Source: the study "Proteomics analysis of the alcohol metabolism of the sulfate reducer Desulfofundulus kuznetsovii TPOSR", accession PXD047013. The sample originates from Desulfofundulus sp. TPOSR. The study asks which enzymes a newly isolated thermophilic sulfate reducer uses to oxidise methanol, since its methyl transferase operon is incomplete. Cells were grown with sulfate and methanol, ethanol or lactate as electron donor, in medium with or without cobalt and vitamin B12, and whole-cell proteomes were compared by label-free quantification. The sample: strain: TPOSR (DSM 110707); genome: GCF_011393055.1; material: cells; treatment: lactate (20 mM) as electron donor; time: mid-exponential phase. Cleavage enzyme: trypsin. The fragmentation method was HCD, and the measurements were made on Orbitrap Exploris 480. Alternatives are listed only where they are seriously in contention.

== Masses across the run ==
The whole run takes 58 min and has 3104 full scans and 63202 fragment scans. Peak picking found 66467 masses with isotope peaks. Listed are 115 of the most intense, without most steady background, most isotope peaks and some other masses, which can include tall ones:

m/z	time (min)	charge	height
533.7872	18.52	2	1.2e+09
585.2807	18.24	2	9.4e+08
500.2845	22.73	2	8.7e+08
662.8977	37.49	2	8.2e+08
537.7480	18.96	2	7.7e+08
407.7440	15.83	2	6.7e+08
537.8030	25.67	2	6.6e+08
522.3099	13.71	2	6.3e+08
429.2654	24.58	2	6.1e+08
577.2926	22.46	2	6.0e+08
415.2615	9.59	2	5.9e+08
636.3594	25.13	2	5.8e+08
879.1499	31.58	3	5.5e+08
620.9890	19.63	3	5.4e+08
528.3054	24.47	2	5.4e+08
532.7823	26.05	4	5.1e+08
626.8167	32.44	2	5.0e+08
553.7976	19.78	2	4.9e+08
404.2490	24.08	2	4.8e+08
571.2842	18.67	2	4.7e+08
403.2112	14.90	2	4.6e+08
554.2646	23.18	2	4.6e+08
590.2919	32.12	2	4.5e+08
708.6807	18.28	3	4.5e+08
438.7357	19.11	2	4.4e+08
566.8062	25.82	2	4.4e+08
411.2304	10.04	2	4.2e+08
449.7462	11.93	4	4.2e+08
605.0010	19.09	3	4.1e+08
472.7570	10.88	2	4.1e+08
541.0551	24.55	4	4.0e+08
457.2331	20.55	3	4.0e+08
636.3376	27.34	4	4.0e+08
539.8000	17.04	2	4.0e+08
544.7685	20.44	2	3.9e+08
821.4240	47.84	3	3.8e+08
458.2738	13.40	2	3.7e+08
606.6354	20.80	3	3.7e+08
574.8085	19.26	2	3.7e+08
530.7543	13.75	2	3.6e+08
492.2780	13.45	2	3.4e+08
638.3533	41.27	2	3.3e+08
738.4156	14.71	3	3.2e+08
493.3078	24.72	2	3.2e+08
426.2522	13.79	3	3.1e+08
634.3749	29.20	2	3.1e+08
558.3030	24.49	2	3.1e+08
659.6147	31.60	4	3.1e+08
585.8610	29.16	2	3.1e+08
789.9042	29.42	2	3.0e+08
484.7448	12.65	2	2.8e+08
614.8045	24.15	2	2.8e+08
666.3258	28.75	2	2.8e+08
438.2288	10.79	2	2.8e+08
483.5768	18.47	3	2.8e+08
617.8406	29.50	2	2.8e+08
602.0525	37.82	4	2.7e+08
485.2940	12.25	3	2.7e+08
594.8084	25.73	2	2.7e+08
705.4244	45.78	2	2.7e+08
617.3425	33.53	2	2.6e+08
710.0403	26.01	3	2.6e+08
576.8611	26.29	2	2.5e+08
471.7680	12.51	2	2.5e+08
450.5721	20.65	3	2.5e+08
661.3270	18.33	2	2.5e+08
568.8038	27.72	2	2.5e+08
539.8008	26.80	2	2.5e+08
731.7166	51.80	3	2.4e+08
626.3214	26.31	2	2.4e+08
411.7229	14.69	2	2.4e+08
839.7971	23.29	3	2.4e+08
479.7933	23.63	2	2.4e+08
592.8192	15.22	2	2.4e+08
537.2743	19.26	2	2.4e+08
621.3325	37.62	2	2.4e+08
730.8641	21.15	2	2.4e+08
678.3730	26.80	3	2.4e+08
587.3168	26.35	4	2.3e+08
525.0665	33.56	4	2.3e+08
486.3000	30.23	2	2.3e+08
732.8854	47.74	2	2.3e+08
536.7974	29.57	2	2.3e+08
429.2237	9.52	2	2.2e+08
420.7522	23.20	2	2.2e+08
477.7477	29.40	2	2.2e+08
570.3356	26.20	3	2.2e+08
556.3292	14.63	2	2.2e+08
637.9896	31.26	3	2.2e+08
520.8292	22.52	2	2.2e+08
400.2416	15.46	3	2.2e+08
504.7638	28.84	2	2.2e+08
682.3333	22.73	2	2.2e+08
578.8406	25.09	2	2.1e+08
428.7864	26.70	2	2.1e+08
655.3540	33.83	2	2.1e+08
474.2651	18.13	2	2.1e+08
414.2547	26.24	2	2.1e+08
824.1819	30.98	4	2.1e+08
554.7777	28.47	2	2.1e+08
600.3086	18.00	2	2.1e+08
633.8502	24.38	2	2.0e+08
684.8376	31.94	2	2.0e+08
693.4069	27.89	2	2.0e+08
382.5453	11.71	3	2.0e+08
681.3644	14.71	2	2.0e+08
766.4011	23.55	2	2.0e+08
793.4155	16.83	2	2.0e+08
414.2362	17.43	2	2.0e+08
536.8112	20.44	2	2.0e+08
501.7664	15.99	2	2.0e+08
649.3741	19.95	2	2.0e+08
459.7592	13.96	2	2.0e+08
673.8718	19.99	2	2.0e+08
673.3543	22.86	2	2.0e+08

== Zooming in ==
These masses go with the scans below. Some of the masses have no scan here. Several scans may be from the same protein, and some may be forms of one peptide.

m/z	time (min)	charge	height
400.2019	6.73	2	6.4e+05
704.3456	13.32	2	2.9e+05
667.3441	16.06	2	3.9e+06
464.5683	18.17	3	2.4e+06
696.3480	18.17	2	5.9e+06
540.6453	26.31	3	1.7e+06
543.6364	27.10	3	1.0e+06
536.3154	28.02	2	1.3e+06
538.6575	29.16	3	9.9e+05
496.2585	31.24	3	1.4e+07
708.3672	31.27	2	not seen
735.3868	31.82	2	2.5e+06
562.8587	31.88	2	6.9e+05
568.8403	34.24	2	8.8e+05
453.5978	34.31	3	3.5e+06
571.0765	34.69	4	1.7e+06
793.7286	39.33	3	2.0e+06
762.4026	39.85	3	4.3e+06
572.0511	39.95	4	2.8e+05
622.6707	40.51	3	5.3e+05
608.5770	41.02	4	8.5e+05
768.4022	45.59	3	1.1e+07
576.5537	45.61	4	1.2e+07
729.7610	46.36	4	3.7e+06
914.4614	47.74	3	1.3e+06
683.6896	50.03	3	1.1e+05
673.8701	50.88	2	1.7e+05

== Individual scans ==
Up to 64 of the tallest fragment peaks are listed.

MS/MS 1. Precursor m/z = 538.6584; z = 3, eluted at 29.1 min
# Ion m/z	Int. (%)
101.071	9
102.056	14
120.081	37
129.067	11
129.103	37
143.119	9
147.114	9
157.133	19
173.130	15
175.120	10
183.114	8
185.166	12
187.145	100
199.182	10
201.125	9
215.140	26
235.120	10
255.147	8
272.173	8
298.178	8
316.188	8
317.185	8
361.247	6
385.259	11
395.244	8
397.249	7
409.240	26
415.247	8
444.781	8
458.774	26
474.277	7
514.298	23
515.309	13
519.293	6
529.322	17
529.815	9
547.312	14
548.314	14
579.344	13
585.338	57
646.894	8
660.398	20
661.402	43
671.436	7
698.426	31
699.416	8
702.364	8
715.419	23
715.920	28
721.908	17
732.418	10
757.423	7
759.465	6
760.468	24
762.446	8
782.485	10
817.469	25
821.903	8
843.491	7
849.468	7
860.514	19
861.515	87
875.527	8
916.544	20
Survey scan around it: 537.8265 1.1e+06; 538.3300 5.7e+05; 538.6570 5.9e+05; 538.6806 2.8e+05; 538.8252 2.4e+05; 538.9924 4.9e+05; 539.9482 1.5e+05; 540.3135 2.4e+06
Putative IDs:
- ALHRLPEVLAEIPR, probability 99%
Protein: Oxaloacetate decarboxylase, alpha subunit (SAMN02745219_01775, A0A1M6GL86, Desulfofundulus thermosubterraneus)
Ion assignments: y1+ (175.120), y2+ (272.173), y3+ (385.259), y4+ (514.298), y5+ (585.338), y6+ (698.426), y11++ (646.894), y12++ (715.419), b7+ (817.469), b7++ (409.240), b8+ (916.544), b8++ (458.774), b9++ (515.309), y2-NH3+ (255.147), a2+ (157.133), E immonium (102.056), y12++ M+1 (715.920)
Likely interfering peptide: TLTVIADTLK (2+), giving y1+ (147.114), b2+ (215.140), b3+ (316.188), y3+ (361.247), y5+ (547.312), y6+ (660.398), y7+ (759.465), y8+ (860.514)

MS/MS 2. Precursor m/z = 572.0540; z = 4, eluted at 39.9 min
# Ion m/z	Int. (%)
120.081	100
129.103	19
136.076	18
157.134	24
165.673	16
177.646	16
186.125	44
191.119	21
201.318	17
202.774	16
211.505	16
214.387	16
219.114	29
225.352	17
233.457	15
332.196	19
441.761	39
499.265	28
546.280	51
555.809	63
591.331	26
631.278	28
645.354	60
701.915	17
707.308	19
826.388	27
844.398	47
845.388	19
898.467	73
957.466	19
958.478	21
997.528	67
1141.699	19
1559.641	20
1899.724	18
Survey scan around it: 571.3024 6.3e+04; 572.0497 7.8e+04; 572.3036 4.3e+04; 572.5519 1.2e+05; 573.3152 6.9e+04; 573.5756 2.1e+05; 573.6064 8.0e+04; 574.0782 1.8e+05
Putative IDs:
- NVGKGGDDTLFALVD[Dehydrated]GVVSFHR, probability 40%
Protein: Large ribosomal subunit protein bL27 (rpmA, A0A1M6FIC6, Desulfofundulus thermosubterraneus), if the peptide is right
Ion assignments: y4+ (546.280), y5+ (645.354), y8+ (898.467), y9+ (997.528), y9++ (499.265), y10++ (555.809), y11++ (591.331), b9+ (844.398), b10+ (957.466), b4-H2O++ (191.119), b9-H2O+ (826.388), a2+ (186.125), int. FA (219.114), int. LFA (332.196), F immonium (120.081)

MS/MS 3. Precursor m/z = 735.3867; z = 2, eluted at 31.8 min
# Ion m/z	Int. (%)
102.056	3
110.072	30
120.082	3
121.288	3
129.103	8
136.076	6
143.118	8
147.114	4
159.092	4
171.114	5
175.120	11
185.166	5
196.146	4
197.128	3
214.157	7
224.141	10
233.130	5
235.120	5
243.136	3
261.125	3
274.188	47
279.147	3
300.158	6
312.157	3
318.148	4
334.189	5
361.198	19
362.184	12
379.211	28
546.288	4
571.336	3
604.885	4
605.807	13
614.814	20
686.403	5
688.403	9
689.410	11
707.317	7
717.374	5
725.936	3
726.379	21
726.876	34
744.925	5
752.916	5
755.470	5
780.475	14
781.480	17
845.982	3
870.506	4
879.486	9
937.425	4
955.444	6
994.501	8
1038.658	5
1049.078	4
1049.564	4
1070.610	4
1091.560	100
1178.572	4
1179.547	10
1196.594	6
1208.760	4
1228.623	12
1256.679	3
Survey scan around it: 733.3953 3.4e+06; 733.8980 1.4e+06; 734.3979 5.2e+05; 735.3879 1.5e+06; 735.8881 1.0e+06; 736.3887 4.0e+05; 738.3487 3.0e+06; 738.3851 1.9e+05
Putative IDs:
- QIHPDVIFMDVR, probability 99%
Protein: Stage 0 sporulation protein A homolog (SAMN02745219_02646, A0A1M6JLR9, Desulfofundulus thermosubterraneus)
Ion assignments: y1+ (175.120), y2+ (274.188), y7+ (879.486), y8+ (994.501), y9+ (1091.560), y9++ (546.288), y10+ (1228.623), y10++ (614.814), b3+ (379.211), b10+ (1196.594), y10-H2O++ (605.807), b2-H2O+ (224.141), b3-H2O+ (361.198), b3-NH3+ (362.184), b10-H2O+ (1178.572), b10-NH3+ (1179.547), a2+ (214.157), parent-H2O++ (726.379), parent-NH3++ (726.876), int. HP (235.120), int. PDV (312.157), H immonium (110.072), F immonium (120.082)

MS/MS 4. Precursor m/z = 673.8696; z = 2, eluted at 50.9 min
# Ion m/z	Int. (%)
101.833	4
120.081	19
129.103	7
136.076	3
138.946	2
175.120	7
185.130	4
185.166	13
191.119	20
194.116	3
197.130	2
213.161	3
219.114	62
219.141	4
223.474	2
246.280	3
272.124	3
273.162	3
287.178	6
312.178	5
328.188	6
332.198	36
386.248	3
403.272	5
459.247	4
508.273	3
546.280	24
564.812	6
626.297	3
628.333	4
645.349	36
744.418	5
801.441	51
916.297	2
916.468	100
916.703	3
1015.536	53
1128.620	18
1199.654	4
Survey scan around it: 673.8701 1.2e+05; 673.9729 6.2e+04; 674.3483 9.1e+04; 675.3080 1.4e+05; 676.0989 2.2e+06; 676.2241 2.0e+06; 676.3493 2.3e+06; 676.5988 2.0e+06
Putative IDs:
- FALVDGVVSFHR, probability 99%
Protein: Large ribosomal subunit protein bL27 (rpmA, A0A1M6FIC6, Desulfofundulus thermosubterraneus)
Ion assignments: y1+ (175.120), y2+ (312.178), y3+ (459.247), y4+ (546.280), y5+ (645.349), y6+ (744.418), y8+ (916.468), y9+ (1015.536), y9++ (508.273), y10+ (1128.620), y10++ (564.812), y11+ (1199.654), b2+ (219.114), b3+ (332.198), a2+ (191.119), int. AL (185.130), int. LV-CO (185.166), int. LV (213.161), int. VDG (272.124), int. LVD (328.188), F immonium (120.081)

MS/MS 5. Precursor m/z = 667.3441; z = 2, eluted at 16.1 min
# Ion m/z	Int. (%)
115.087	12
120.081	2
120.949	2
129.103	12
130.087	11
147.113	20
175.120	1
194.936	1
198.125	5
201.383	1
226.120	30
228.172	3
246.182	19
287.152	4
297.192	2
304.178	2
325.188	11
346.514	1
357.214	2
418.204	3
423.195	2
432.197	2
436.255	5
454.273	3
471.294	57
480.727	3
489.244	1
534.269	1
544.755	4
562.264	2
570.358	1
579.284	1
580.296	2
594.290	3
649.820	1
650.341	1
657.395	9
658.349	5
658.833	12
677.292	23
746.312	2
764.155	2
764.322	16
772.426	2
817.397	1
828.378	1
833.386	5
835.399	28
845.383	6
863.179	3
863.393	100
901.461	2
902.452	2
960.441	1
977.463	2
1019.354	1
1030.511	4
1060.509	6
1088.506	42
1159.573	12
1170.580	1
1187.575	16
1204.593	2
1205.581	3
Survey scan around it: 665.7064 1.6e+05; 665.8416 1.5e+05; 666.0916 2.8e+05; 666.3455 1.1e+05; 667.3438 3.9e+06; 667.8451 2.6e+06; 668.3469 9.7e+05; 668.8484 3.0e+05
Putative IDs:
- FREEDSVPQVK, probability 99%
Protein: Cell division protein SepF (sepF, A0A1M6CFT1, Desulfofundulus thermosubterraneus)
Ion assignments: y1+ (147.113), y2+ (246.182), y4+ (471.294), y5+ (570.358), y6+ (657.395), y7+ (772.426), y8+ (901.461), y9+ (1030.511), b2+ (304.178), b4+ (562.264), b5+ (677.292), b6+ (764.322), b7+ (863.393), b7++ (432.197), b8+ (960.441), b8++ (480.727), b9+ (1088.506), b9++ (544.755), b10+ (1187.575), b10++ (594.290), y1-H2O+ (129.103), y1-NH3+ (130.087), y2-H2O+ (228.172), y3-NH3+ (357.214), y4-NH3+ (454.273), b2-NH3+ (287.152), b6-H2O+ (746.312), b7-H2O+ (845.383), b7-H2O++ (423.195), a4+ (534.269), a7+ (835.399), a9+ (1060.509), a10+ (1159.573), parent-NH3++ (658.833), int. PQ-CO (198.125), int. PQ (226.120), int. VPQ (325.188), F immonium (120.081)

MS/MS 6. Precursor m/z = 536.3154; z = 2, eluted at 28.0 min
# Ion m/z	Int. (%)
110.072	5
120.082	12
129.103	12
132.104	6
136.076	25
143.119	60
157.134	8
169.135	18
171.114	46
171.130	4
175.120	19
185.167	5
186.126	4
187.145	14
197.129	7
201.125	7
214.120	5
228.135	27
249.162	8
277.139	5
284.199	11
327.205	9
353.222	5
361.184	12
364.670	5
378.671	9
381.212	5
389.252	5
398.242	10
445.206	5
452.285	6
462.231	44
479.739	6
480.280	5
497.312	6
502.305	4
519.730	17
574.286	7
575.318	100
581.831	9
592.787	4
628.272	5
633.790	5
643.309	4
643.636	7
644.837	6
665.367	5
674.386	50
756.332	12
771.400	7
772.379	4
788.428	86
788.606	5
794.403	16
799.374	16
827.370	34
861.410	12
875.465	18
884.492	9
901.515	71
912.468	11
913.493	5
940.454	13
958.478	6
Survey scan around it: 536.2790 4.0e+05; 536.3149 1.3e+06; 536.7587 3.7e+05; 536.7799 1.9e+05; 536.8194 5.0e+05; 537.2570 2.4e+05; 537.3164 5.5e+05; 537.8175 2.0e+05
Putative IDs:
- AVLNVLTGER, probability 99%
Protein: Oxaloacetate decarboxylase, alpha subunit (SAMN02745219_01775, A0A1M6GL86, Desulfofundulus thermosubterraneus)
Ion assignments: y1+ (175.120), y3+ (361.184), y4+ (462.231), y5+ (575.318), y6+ (674.386), y7+ (788.428), y8+ (901.515), b2+ (171.114), b3+ (284.199), b4+ (398.242), b5+ (497.312), y4-NH3+ (445.206), y7-NH3+ (771.400), y8-NH3+ (884.492), b4-NH3+ (381.212), b5-NH3+ (480.280), a2+ (143.119), int. NV-CO (186.126), int. NV (214.120), int. LN (228.135), int. VLN (327.205)

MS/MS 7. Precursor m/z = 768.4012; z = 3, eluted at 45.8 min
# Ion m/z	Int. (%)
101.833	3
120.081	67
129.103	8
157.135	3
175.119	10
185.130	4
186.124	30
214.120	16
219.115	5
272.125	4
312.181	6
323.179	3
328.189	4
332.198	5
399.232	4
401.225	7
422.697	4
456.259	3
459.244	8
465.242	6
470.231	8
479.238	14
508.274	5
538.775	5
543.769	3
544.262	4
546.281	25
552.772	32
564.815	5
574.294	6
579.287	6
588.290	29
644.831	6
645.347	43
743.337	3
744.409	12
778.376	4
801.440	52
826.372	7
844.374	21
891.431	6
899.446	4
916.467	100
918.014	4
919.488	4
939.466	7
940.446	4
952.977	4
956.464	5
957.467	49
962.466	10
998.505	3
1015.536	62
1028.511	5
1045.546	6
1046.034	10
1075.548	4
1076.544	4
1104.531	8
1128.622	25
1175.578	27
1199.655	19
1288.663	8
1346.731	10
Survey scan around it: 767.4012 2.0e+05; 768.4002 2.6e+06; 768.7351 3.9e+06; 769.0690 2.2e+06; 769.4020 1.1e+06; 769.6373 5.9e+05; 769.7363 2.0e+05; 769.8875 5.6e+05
Relative to scan 4, the neutral mass is about 956.46 Da heavier. Recurring here: that scan's y5+, y6+, y8+, y9+, y9++, y10+, y10++ and y11+. Shifted by that mass: that scan's b2+ to 1175.578 (b12+ here), b3+ to 1288.663 (b13+ here).
Putative IDs:
- NVGKGGDDTLFALVDGVVSFHR, probability 99%
Protein: Large ribosomal subunit protein bL27 (rpmA, A0A1M6FIC6, Desulfofundulus thermosubterraneus)
Ion assignments: y1+ (175.119), y2+ (312.181), y3+ (459.244), y4+ (546.281), y5+ (645.347), y5++ (323.179), y6+ (744.409), y7+ (801.440), y7++ (401.225), y8+ (916.467), y9+ (1015.536), y9++ (508.274), y10+ (1128.622), y10++ (564.815), y11+ (1199.655), y12+ (1346.731), y18++ (952.977), y20++ (1045.546), b2+ (214.120), b4+ (399.232), b5+ (456.259), b8+ (743.337), b9+ (844.374), b9++ (422.697), b10+ (957.467), b10++ (479.238), b11+ (1104.531), b11++ (552.772), b12+ (1175.578), b12++ (588.290), b13+ (1288.663), b13++ (644.831), y8-NH3+ (899.446), y9-NH3+ (998.505), b9-H2O+ (826.372), b10-H2O+ (939.466), b10-NH3+ (940.446), b10-H2O++ (470.231), b11-H2O++ (543.769), b11-NH3++ (544.262), b12-H2O++ (579.287), a2+ (186.124), a11+ (1076.544), int. AL-CO (157.135), int. AL (185.130), int. FA (219.115), int. VDG (272.125), int. LVD (328.189), int. LFA (332.198), F immonium (120.081)

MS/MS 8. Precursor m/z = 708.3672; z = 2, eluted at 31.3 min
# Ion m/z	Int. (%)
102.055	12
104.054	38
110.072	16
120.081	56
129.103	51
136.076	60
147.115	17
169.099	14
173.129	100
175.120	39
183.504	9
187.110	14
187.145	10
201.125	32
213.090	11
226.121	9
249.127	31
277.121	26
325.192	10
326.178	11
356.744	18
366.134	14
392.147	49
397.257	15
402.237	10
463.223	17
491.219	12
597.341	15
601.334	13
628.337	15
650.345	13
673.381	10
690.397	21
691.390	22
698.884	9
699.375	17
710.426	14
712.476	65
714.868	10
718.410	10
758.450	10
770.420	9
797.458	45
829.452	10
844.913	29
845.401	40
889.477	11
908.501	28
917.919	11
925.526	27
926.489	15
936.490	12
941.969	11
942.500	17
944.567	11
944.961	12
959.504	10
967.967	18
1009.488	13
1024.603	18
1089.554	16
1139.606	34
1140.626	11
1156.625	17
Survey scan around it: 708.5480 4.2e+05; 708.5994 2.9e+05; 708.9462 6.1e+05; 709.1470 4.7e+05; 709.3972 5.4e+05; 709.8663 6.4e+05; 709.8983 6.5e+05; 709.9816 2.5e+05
Putative IDs:
- FEDVQSIAEHLK, probability 99%
Protein: Cell division protein SepF (sepF, A0A1M6CFT1, Desulfofundulus thermosubterraneus)
Ion assignments: y1+ (147.115), y3+ (397.257), y5+ (597.341), y6+ (710.426), y7+ (797.458), y8+ (925.526), y9+ (1024.603), y10+ (1139.606), b2+ (277.121), b3+ (392.147), b4+ (491.219), y1-H2O+ (129.103), y8-NH3+ (908.501), a2+ (249.127), a4+ (463.223), parent-H2O++ (699.375), E immonium (102.055), H immonium (110.072), F immonium (120.081)

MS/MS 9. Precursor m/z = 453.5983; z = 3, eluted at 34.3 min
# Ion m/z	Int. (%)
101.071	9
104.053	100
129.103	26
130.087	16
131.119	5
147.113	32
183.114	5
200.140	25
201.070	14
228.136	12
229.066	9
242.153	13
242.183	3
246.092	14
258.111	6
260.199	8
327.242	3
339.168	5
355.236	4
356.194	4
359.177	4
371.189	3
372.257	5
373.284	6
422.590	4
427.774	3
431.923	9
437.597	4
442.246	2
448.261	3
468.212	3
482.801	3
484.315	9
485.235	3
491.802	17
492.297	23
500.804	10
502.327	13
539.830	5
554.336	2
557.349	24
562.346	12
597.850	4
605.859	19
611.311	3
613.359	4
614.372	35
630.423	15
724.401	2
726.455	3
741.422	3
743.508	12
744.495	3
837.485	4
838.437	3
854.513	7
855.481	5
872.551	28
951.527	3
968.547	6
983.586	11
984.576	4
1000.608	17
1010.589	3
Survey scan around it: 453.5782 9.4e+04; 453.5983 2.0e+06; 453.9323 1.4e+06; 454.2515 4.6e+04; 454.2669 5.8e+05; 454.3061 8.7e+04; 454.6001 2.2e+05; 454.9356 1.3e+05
Putative IDs:
- MNLQEIKELIK, probability 99%
Protein: Oxaloacetate decarboxylase, alpha subunit (SAMN02745219_01775, A0A1M6GL86, Desulfofundulus thermosubterraneus)
Ion assignments: y1+ (147.113), y2+ (260.199), y3+ (373.284), y4+ (502.327), y5+ (630.423), y6+ (743.508), y6++ (372.257), y7+ (872.551), y8+ (1000.608), y8++ (500.804), y9++ (557.349), y10++ (614.372), b2+ (246.092), b3+ (359.177), y1-H2O+ (129.103), y1-NH3+ (130.087), y4-H2O+ (484.315), y7-H2O++ (427.774), y8-NH3+ (983.586), y8-H2O++ (491.802), y8-NH3++ (492.297), y10-NH3++ (605.859), b2-NH3+ (229.066), int. NL-CO (200.140), int. NL (228.136), int. LQ (242.153), int. QE (258.111), int. NLQ (356.194), int. NLQE (485.235), Q immonium (101.071), M immonium (104.053)

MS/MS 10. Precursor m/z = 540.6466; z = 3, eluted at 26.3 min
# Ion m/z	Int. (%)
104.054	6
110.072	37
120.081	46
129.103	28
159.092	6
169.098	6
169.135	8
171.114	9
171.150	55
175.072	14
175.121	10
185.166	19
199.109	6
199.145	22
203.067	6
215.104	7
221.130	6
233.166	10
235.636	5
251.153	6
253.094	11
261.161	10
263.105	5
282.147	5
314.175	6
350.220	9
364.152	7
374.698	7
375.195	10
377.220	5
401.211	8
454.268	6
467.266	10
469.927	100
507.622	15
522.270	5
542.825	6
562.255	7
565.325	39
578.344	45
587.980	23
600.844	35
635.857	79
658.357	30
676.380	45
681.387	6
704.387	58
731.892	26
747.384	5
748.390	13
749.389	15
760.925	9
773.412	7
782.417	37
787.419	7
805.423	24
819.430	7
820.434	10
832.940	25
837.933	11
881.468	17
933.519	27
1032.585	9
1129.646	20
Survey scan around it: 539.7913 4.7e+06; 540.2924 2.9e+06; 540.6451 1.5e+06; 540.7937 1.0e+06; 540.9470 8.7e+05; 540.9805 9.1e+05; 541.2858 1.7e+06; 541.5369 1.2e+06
Putative IDs: not identified

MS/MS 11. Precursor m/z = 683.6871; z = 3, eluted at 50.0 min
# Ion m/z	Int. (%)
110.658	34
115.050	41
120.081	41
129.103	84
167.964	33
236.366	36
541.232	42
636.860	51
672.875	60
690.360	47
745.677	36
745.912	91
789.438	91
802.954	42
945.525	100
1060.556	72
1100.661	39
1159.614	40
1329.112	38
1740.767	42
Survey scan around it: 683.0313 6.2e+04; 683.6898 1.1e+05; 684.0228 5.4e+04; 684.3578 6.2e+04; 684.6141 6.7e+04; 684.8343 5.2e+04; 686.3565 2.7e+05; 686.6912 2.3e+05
Putative IDs:
- GGDDTLFALVDGVVSFH[Oxidation]RK, probability 35%
Protein: Large ribosomal subunit protein bL27 (rpmA, A0A1M6FIC6, Desulfofundulus thermosubterraneus), if the peptide is right
Ion assignments: y5+ (690.360), y6+ (789.438), y8+ (945.525), y9+ (1060.556), y10+ (1159.614), y11++ (636.860), y13++ (745.912), b2+ (115.050), y1-H2O+ (129.103), b6-H2O+ (541.232), F immonium (120.081)

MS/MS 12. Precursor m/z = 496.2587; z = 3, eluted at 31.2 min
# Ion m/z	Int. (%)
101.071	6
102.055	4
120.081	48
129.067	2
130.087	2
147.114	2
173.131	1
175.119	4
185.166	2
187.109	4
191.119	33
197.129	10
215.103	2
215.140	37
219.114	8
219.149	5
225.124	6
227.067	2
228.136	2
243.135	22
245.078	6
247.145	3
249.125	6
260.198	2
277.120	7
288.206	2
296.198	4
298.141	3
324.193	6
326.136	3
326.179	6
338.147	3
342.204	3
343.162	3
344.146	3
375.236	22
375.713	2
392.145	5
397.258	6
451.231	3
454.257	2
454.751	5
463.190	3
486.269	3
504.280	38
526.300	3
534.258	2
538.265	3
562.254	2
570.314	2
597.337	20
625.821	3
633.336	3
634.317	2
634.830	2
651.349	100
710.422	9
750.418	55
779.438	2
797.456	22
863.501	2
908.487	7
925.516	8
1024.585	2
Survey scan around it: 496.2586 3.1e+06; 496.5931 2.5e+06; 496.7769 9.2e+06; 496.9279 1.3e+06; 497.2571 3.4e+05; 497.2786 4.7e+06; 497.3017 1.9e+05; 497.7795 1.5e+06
Compared with scan 8, this peptide measures about 71.03 Da heavier. Recurring here: scan 8's y1+, y3+, y5+, y6+, y7+, y8+ and y9+. Shifted by that mass: scan 8's b3+ to 463.190 (b4+ here), b4+ to 562.254 (b5+ here).
Putative IDs:
- AFEDVQSIAEHLK, probability 99%
Protein: Cell division protein SepF (sepF, A0A1M6CFT1, Desulfofundulus thermosubterraneus)
Ion assignments: y1+ (147.114), y2+ (260.198), y3+ (397.258), y4+ (526.300), y5+ (597.337), y6+ (710.422), y7+ (797.456), y8+ (925.516), y9+ (1024.585), y10++ (570.314), y11++ (634.830), b2+ (219.114), b4+ (463.190), b5+ (562.254), y1-NH3+ (130.087), y7-H2O+ (779.438), y8-NH3+ (908.487), y8-H2O++ (454.257), y8-NH3++ (454.751), y9-NH3++ (504.280), y11-H2O++ (625.821), a2+ (191.119), a5+ (534.258), int. EDV-H2O (326.136), int. AEH (338.147), int. DVQ (343.162), int. EDV (344.146), int. FED (392.145), int. IAEH (451.231), Q immonium (101.071), E immonium (102.055), F immonium (120.081)
Likely interfering peptide: ELVFESLR (2+), giving y1+ (175.119), b2+ (243.135), y2+ (288.206), b3+ (342.204), y3+ (375.236), y5+ (651.349), y6+ (750.418), y7+ (863.501)

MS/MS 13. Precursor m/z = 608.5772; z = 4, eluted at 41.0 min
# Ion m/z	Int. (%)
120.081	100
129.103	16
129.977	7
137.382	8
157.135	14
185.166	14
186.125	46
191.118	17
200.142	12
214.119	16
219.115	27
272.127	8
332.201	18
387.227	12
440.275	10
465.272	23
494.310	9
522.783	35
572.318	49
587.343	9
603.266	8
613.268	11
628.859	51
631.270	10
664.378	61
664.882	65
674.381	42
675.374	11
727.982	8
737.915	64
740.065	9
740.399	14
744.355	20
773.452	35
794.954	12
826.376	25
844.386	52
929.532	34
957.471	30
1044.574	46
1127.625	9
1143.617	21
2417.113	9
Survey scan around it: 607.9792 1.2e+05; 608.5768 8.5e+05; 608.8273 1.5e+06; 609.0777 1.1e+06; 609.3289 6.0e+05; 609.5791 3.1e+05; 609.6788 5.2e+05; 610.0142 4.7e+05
Relative to scan 7, the neutral mass is about 128.10 Da heavier. The peaks in common include scan 7's b2+, b9+ and b10+. Shifted by that mass, divided by the ion's charge: scan 7's y2+ to 440.275 (y3+ here), y3+ to 587.343 (y4+ here), y4+ to 674.381 (y5+ here), y5+ to 773.452 (y6+ here), y5++ to 387.227 (y6++ here).
Putative IDs:
- NVGKGGDDTLFALVDGVVSFHRK, probability 99%
Protein: Large ribosomal subunit protein bL27 (rpmA, A0A1M6FIC6, Desulfofundulus thermosubterraneus)
Ion assignments: y3+ (440.275), y4+ (587.343), y5+ (674.381), y6+ (773.452), y6++ (387.227), y8+ (929.532), y8++ (465.272), y9+ (1044.574), y9++ (522.783), y10+ (1143.617), y10++ (572.318), y11++ (628.859), y12++ (664.378), y13++ (737.915), y21+++ (740.065), b2+ (214.119), b9+ (844.386), b10+ (957.471), y1-H2O+ (129.103), b4-H2O++ (191.118), b9-H2O+ (826.376), a2+ (186.125), int. FA (219.115), int. VDG (272.127), int. LFA (332.201), F immonium (120.081), y12++ M+1 (664.882), y21+++ M+1 (740.399)

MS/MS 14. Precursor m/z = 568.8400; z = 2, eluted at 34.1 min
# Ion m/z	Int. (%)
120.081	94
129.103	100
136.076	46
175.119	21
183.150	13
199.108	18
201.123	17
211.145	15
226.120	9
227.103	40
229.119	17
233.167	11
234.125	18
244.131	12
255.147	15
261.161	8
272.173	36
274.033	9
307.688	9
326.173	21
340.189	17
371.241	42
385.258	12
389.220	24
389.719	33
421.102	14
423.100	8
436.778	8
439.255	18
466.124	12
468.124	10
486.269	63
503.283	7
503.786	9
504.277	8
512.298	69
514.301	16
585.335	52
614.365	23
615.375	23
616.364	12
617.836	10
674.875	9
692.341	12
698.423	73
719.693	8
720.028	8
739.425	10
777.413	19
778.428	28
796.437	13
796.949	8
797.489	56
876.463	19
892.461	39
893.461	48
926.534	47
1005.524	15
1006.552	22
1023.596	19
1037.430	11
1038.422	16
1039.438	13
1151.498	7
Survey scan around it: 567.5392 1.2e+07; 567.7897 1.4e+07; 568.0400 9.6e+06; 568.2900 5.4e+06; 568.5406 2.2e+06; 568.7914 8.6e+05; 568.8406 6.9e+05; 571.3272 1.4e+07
Against scan 1, this peptide measures about 477.29 Da lighter. Shared peaks include that scan's y1+, y2+, y3+, y4+, y5+ and y6+. Shifted by that mass: scan 1's b7+ to 340.189 (b3+ here), b8+ to 439.255 (b4+ here).
Putative IDs:
- LPEVLAEIPR, probability 99%
Protein: Oxaloacetate decarboxylase, alpha subunit (SAMN02745219_01775, A0A1M6GL86, Desulfofundulus thermosubterraneus)
Ion assignments: y1+ (175.119), y2+ (272.173), y3+ (385.258), y4+ (514.301), y5+ (585.335), y6+ (698.423), y7+ (797.489), y8+ (926.534), y9+ (1023.596), y9++ (512.298), b2+ (211.145), b3+ (340.189), b4+ (439.255), y2-NH3+ (255.147), y9-NH3++ (503.786), a2+ (183.150), int. PEV (326.173)

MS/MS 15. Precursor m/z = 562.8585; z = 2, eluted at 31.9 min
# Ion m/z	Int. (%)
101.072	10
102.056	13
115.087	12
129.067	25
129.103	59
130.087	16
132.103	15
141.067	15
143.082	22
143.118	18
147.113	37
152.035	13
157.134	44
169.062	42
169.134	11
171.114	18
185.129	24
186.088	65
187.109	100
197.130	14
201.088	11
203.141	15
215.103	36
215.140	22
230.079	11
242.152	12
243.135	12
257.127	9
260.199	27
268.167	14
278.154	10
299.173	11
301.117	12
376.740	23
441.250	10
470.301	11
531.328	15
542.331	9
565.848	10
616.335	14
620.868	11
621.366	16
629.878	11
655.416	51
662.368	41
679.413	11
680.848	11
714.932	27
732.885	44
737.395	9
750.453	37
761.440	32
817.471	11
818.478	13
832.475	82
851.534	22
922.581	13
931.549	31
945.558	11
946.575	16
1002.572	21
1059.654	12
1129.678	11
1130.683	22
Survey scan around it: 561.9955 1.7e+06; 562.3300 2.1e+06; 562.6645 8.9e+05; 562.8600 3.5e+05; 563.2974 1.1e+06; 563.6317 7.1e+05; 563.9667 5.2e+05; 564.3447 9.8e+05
Putative IDs:
- KQVSVIPVAAL, probability 85%
Protein: Large ribosomal subunit protein bL27 (rpmA, A0A1M6FIC6, Desulfofundulus thermosubterraneus)
Ion assignments: y1+ (132.103), y2+ (203.141), y5+ (470.301), b5+ (542.331), b6+ (655.416), b7++ (376.740), b8+ (851.534), b9+ (922.581), y2-H2O+ (185.129), Q immonium (101.072)

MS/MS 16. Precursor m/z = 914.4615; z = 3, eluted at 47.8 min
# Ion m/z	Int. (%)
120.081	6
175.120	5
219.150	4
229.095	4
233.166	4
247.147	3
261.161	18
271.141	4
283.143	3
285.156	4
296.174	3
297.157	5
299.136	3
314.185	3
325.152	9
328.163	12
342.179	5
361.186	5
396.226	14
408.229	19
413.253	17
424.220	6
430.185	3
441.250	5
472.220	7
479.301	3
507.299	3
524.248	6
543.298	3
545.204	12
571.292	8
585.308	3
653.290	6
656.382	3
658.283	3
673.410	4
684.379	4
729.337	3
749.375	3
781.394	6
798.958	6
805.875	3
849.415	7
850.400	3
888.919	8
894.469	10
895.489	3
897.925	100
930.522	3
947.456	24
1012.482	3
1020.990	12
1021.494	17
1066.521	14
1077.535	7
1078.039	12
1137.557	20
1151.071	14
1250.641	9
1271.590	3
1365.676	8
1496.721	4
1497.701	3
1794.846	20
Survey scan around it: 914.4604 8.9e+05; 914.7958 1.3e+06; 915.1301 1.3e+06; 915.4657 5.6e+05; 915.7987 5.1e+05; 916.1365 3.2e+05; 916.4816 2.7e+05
Putative IDs:
- VGNGIFLFVPSNMDIAGDIKEYGER, probability 99%
Protein: Cell division protein SepF (sepF, A0A1M6CFT1, Desulfofundulus thermosubterraneus)
Ion assignments: y1+ (175.120), y3+ (361.186), y4+ (524.248), y5+ (653.290), y6+ (781.394), y7+ (894.469), y9+ (1066.521), y10+ (1137.557), y11+ (1250.641), y12+ (1365.676), y13+ (1496.721), y14++ (805.875), y16+ (1794.846), y16++ (897.925), y17++ (947.456), y18++ (1020.990), y19++ (1077.535), y20++ (1151.071), b3+ (271.141), b4+ (328.163), b5+ (441.250), y16-H2O++ (888.919), y18-NH3++ (1012.482), b5-NH3+ (424.220), b6-NH3+ (571.292), b7-NH3+ (684.379), b9-NH3+ (930.522), a5+ (413.253), int. FV-CO (219.150), int. GNG (229.095), int. IF-CO (233.166), int. FV (247.147), int. IF (261.161), int. NGI (285.156), int. PSN (299.136), int. GNGI (342.179), int. FLF (408.229), int. FLFV (507.299), int. PSNMD (545.204), F immonium (120.081), y18++ M+1 (1021.494), y19++ M+1 (1078.039)

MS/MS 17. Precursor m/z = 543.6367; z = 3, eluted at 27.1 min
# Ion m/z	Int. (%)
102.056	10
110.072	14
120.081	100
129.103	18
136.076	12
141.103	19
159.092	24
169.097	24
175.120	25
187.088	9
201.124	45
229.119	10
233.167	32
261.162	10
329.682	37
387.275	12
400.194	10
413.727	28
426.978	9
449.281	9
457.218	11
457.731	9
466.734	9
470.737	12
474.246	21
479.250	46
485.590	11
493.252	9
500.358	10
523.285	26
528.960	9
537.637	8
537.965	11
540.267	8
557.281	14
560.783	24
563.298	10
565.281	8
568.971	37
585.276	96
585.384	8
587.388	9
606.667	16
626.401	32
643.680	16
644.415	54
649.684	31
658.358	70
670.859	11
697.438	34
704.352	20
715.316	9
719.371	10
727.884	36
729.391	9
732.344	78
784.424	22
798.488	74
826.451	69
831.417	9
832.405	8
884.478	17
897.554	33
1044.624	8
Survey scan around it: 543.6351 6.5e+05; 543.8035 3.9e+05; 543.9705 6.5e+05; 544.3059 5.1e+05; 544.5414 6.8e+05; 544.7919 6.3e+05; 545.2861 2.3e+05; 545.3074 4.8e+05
Putative IDs:
- RQDGQFVT[Dehydrated]AGSILVR, probability 50%
- RQDGQFVTAGS[Dehydrated]ILVR, probability 5%
Same sequence; the site is what is uncertain.
Protein: Large ribosomal subunit protein bL27 (rpmA, A0A1M6FIC6, Desulfofundulus thermosubterraneus), if the peptide is right
Ion assignments, taking the likeliest candidate: y1+ (175.120), y3+ (387.275), y4+ (500.358), y5+ (587.388), y6+ (644.415), y8+ (798.488), y9+ (897.554), y9++ (449.281), y10+ (1044.624), b3+ (400.194), b4+ (457.218), b5+ (585.276), b6+ (732.344), b7+ (831.417), b8++ (457.731), b9++ (493.252), b11++ (565.281), b14++ (727.884), y6-H2O+ (626.401), y7-H2O+ (697.438), b6-NH3+ (715.316), b14-NH3++ (719.371), a5+ (557.281), a6+ (704.352), parent-H2O+++ (537.637), parent-NH3+++ (537.965), int. SI (201.124), F immonium (120.081)

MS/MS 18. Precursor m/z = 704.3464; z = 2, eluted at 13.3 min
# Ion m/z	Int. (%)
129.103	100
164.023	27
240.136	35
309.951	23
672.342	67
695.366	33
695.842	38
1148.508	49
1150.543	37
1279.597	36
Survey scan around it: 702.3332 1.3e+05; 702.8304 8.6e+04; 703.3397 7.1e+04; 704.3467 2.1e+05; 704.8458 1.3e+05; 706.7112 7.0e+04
Putative IDs:
- KEDGSM[Oxidation]NLQEIK, probability 90%
Protein: Oxaloacetate decarboxylase, alpha subunit (SAMN02745219_01775, A0A1M6GL86, Desulfofundulus thermosubterraneus)
Ion assignments: y10+ (1150.543), y11+ (1279.597), b10+ (1148.508), y1-H2O+ (129.103), b2-H2O+ (240.136), parent-CH4SO++ (672.342), parent-NH3++ (695.842)

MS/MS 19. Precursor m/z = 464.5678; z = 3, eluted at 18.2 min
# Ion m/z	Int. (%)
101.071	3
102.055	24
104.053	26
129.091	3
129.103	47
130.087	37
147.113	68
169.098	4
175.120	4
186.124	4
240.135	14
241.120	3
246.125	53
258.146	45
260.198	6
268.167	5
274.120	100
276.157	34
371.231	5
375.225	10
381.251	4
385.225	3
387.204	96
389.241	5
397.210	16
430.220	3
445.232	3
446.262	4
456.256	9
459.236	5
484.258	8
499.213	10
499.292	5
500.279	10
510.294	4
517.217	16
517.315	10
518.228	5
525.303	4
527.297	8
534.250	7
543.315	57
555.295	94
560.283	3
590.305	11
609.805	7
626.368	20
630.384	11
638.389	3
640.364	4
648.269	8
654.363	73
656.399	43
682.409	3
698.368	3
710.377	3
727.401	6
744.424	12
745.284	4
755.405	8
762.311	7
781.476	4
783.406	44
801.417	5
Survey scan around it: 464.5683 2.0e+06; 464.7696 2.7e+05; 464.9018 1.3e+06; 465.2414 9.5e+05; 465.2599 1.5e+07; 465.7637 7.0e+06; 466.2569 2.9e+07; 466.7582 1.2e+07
Putative IDs:
- KEDGSMNLQEIK, probability 99%
Protein: Oxaloacetate decarboxylase, alpha subunit (SAMN02745219_01775, A0A1M6GL86, Desulfofundulus thermosubterraneus)
Ion assignments: y1+ (147.113), y2+ (260.198), y3+ (389.241), y5+ (630.384), y6+ (744.424), b2+ (258.146), b6+ (648.269), b7+ (762.311), y1-H2O+ (129.103), y1-NH3+ (130.087), y3-H2O+ (371.231), y4-H2O+ (499.292), y6-NH3+ (727.401), b2-H2O+ (240.135), b2-NH3+ (241.120), b5-H2O+ (499.213), b7-NH3+ (745.284), Q immonium (101.071), E immonium (102.055), M immonium (104.053)

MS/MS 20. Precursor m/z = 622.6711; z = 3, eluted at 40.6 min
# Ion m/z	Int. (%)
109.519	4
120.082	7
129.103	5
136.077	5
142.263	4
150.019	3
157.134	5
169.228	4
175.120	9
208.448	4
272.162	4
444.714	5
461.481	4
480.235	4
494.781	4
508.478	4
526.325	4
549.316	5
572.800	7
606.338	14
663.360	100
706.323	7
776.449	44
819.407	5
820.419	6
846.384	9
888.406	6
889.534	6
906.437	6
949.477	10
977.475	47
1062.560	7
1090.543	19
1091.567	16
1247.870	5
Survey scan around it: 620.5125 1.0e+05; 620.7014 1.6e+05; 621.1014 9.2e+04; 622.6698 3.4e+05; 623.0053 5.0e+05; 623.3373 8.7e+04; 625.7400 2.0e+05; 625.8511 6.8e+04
Putative IDs:
- GYRAEEISAILGGNFLR, probability 99%
Protein: Membrane dipeptidase (SAMN02745219_00353, A0A1M6B967, Desulfofundulus thermosubterraneus)
Ion assignments: y1+ (175.120), y4+ (549.316), y5+ (606.338), y6+ (663.360), y7+ (776.449), y8+ (889.534), b6+ (706.323), b7+ (819.407), b8+ (906.437), b9+ (977.475), b10+ (1090.543), b8-H2O++ (444.714), b9-H2O++ (480.235), a9+ (949.477), a10+ (1062.560), int. ISA (272.162), F immonium (120.082), Y immonium (136.077)

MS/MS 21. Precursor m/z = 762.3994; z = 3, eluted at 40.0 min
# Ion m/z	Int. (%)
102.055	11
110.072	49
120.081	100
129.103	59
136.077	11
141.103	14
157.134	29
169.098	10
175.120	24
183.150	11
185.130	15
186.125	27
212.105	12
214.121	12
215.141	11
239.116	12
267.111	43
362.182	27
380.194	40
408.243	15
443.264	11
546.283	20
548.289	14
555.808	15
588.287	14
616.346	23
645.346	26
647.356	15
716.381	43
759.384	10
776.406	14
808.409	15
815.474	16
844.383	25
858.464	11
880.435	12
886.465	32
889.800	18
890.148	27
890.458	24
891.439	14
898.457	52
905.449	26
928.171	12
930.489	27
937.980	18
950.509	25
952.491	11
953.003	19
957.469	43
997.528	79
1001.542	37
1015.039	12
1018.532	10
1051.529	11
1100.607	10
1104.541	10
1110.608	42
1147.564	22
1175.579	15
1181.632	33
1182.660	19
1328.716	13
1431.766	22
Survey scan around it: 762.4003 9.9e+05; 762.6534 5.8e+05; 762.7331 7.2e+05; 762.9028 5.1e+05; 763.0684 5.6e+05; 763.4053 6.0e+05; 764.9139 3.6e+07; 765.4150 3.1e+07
Putative IDs:
- NVGKGGDDTLFALVD[Dehydrated]GVVSFHR, probability 40%
Protein: Large ribosomal subunit protein bL27 (rpmA, A0A1M6FIC6, Desulfofundulus thermosubterraneus), if the peptide is right
Ion assignments: y1+ (175.120), y4+ (546.283), y5+ (645.346), y8+ (898.457), y9+ (997.528), y10+ (1110.608), y10++ (555.808), y11+ (1181.632), y12+ (1328.716), b2+ (214.121), b9+ (844.383), b10+ (957.469), b11+ (1104.541), b12+ (1175.579), b12++ (588.287), y8-H2O+ (880.435), b19-NH3++ (905.449), a2+ (186.125), int. AL-CO (157.134), int. AL (185.130), int. TL (215.141), H immonium (110.072), F immonium (120.081)

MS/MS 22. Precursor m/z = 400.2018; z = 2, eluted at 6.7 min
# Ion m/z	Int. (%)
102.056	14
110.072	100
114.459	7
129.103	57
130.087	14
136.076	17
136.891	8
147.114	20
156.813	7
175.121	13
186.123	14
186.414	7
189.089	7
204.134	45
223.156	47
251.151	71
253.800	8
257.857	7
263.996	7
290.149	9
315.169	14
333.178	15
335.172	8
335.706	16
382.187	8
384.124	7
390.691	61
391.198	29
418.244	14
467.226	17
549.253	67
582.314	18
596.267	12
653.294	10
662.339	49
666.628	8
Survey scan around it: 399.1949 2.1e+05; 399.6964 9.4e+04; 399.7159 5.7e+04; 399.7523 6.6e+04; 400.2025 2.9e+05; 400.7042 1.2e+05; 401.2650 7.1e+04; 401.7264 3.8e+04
Putative IDs:
- HLSEEGK, probability 99%
Protein: Membrane dipeptidase (SAMN02745219_00353, A0A1M6B967, Desulfofundulus thermosubterraneus)
Ion assignments: y1+ (147.114), y2+ (204.134), y3+ (333.178), y5+ (549.253), y6+ (662.339), b2+ (251.151), b4+ (467.226), b5+ (596.267), b6+ (653.294), y1-H2O+ (129.103), y1-NH3+ (130.087), y2-H2O+ (186.123), y3-H2O+ (315.169), a2+ (223.156), parent-H2O++ (391.198), E immonium (102.056), H immonium (110.072)

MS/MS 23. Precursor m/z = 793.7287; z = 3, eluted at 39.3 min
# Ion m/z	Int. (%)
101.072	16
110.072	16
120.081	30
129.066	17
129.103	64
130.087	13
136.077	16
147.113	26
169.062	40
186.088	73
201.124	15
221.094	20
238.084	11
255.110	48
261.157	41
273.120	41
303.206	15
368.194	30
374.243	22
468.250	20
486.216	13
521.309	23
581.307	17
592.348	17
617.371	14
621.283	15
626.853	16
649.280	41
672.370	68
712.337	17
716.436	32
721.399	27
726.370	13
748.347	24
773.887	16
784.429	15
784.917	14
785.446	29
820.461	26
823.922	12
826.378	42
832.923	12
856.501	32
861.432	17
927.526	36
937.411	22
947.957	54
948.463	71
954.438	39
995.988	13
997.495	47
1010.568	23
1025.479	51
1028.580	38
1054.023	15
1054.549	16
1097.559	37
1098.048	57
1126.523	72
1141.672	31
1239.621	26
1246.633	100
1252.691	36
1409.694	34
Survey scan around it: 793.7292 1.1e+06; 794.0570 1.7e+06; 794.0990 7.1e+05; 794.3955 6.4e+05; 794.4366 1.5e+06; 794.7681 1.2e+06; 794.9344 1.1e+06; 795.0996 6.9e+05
Putative IDs:
- GQSLVGYQHYPDDVVEAFINK, probability 99%
Protein: Oxaloacetate decarboxylase, alpha subunit (SAMN02745219_01775, A0A1M6GL86, Desulfofundulus thermosubterraneus)
Ion assignments: y1+ (147.113), y2+ (261.157), y3+ (374.243), y4+ (521.309), y5+ (592.348), y6+ (721.399), y7+ (820.461), y11+ (1246.633), y12+ (1409.694), y13++ (773.887), y16++ (947.957), y17++ (997.495), y18++ (1054.023), y19++ (1097.559), b2+ (186.088), b3+ (273.120), y1-H2O+ (129.103), y1-NH3+ (130.087), b2-NH3+ (169.062), b3-H2O+ (255.110), b4-H2O+ (368.194), b5-NH3+ (468.250), int. SL (201.124), int. GY (221.094), Q immonium (101.072), H immonium (110.072), F immonium (120.081), Y immonium (136.077), y16++ M+1 (948.463)
Likely interfering peptide: VKVELFPGGTLLTAQNMYDGVK (3+), giving y3+ (303.206), y6+ (712.337), b6+ (716.436), y7+ (826.378), y8+ (954.438), y9+ (1025.479), b10+ (1028.580), y10+ (1126.523), b11+ (1141.672)

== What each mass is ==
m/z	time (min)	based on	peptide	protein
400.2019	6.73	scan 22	HLSEEGK	Membrane dipeptidase (A0A1M6B967)
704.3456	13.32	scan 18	KEDGSM[Oxidation]NLQEIK	Oxaloacetate decarboxylase, alpha subunit (A0A1M6GL86)
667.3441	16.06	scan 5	FREEDSVPQVK	sepF
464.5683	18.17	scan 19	KEDGSMNLQEIK	Oxaloacetate decarboxylase, alpha subunit (A0A1M6GL86)
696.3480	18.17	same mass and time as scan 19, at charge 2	KEDGSMNLQEIK	Oxaloacetate decarboxylase, alpha subunit (A0A1M6GL86)
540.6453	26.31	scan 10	unknown	-
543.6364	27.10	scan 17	RQDGQFVT[Dehydrated]AGSILVR (uncertain)	rpmA, if the peptide is right
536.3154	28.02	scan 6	AVLNVLTGER	Oxaloacetate decarboxylase, alpha subunit (A0A1M6GL86)
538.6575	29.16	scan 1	ALHRLPEVLAEIPR	Oxaloacetate decarboxylase, alpha subunit (A0A1M6GL86)
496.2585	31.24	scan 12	AFEDVQSIAEHLK	sepF
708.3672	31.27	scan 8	FEDVQSIAEHLK	sepF
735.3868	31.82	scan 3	QIHPDVIFMDVR	Stage 0 sporulation protein A homolog (A0A1M6JLR9)
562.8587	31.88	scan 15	KQVSVIPVAAL	rpmA
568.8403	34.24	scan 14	LPEVLAEIPR	Oxaloacetate decarboxylase, alpha subunit (A0A1M6GL86)
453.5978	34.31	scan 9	MNLQEIKELIK	Oxaloacetate decarboxylase, alpha subunit (A0A1M6GL86)
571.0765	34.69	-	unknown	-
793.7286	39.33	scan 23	GQSLVGYQHYPDDVVEAFINK	Oxaloacetate decarboxylase, alpha subunit (A0A1M6GL86)
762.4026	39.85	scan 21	NVGKGGDDTLFALVD[Dehydrated]GVVSFHR (only a guess)	rpmA, if the peptide is right
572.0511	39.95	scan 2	NVGKGGDDTLFALVD[Dehydrated]GVVSFHR (only a guess)	rpmA, if the peptide is right
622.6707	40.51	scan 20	GYRAEEISAILGGNFLR	Membrane dipeptidase (A0A1M6B967)
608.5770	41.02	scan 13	NVGKGGDDTLFALVDGVVSFHRK	rpmA
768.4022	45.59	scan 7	NVGKGGDDTLFALVDGVVSFHR	rpmA
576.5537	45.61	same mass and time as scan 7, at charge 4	NVGKGGDDTLFALVDGVVSFHR	rpmA
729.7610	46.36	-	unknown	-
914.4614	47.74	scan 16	VGNGIFLFVPSNMDIAGDIKEYGER	sepF
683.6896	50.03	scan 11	GGDDTLFALVDGVVSFH[Oxidation]RK (only a guess)	rpmA, if the peptide is right
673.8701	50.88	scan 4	FALVDGVVSFHR	rpmA

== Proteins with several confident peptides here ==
- Scans 1, 6, 9, 14, 18, 19 and 23: 6 peptides of Oxaloacetate decarboxylase, alpha subunit (SAMN02745219_01775, A0A1M6GL86, Desulfofundulus thermosubterraneus). These scans cover residues 83-103, 312-325, 347-356 and 466-481 of its 623 residues.
- Scans 4, 7, 13 and 15: 4 peptides of Large ribosomal subunit protein bL27 (rpmA, A0A1M6FIC6, Desulfofundulus thermosubterraneus). These scans cover residues 50-72 and 77-87 of its 89 residues. Scans 2, 11, 17 and 21 may belong here too.
- Scans 5, 8, 12 and 16: 4 peptides of Cell division protein SepF (sepF, A0A1M6CFT1, Desulfofundulus thermosubterraneus). These scans cover residues 28-38, 61-73 and 111-135 of its 143 residues.
- Scans 20 and 22: 2 peptides of Membrane dipeptidase (SAMN02745219_00353, A0A1M6B967, Desulfofundulus thermosubterraneus). These scans cover residues 35-41 and 304-320 of its 340 residues.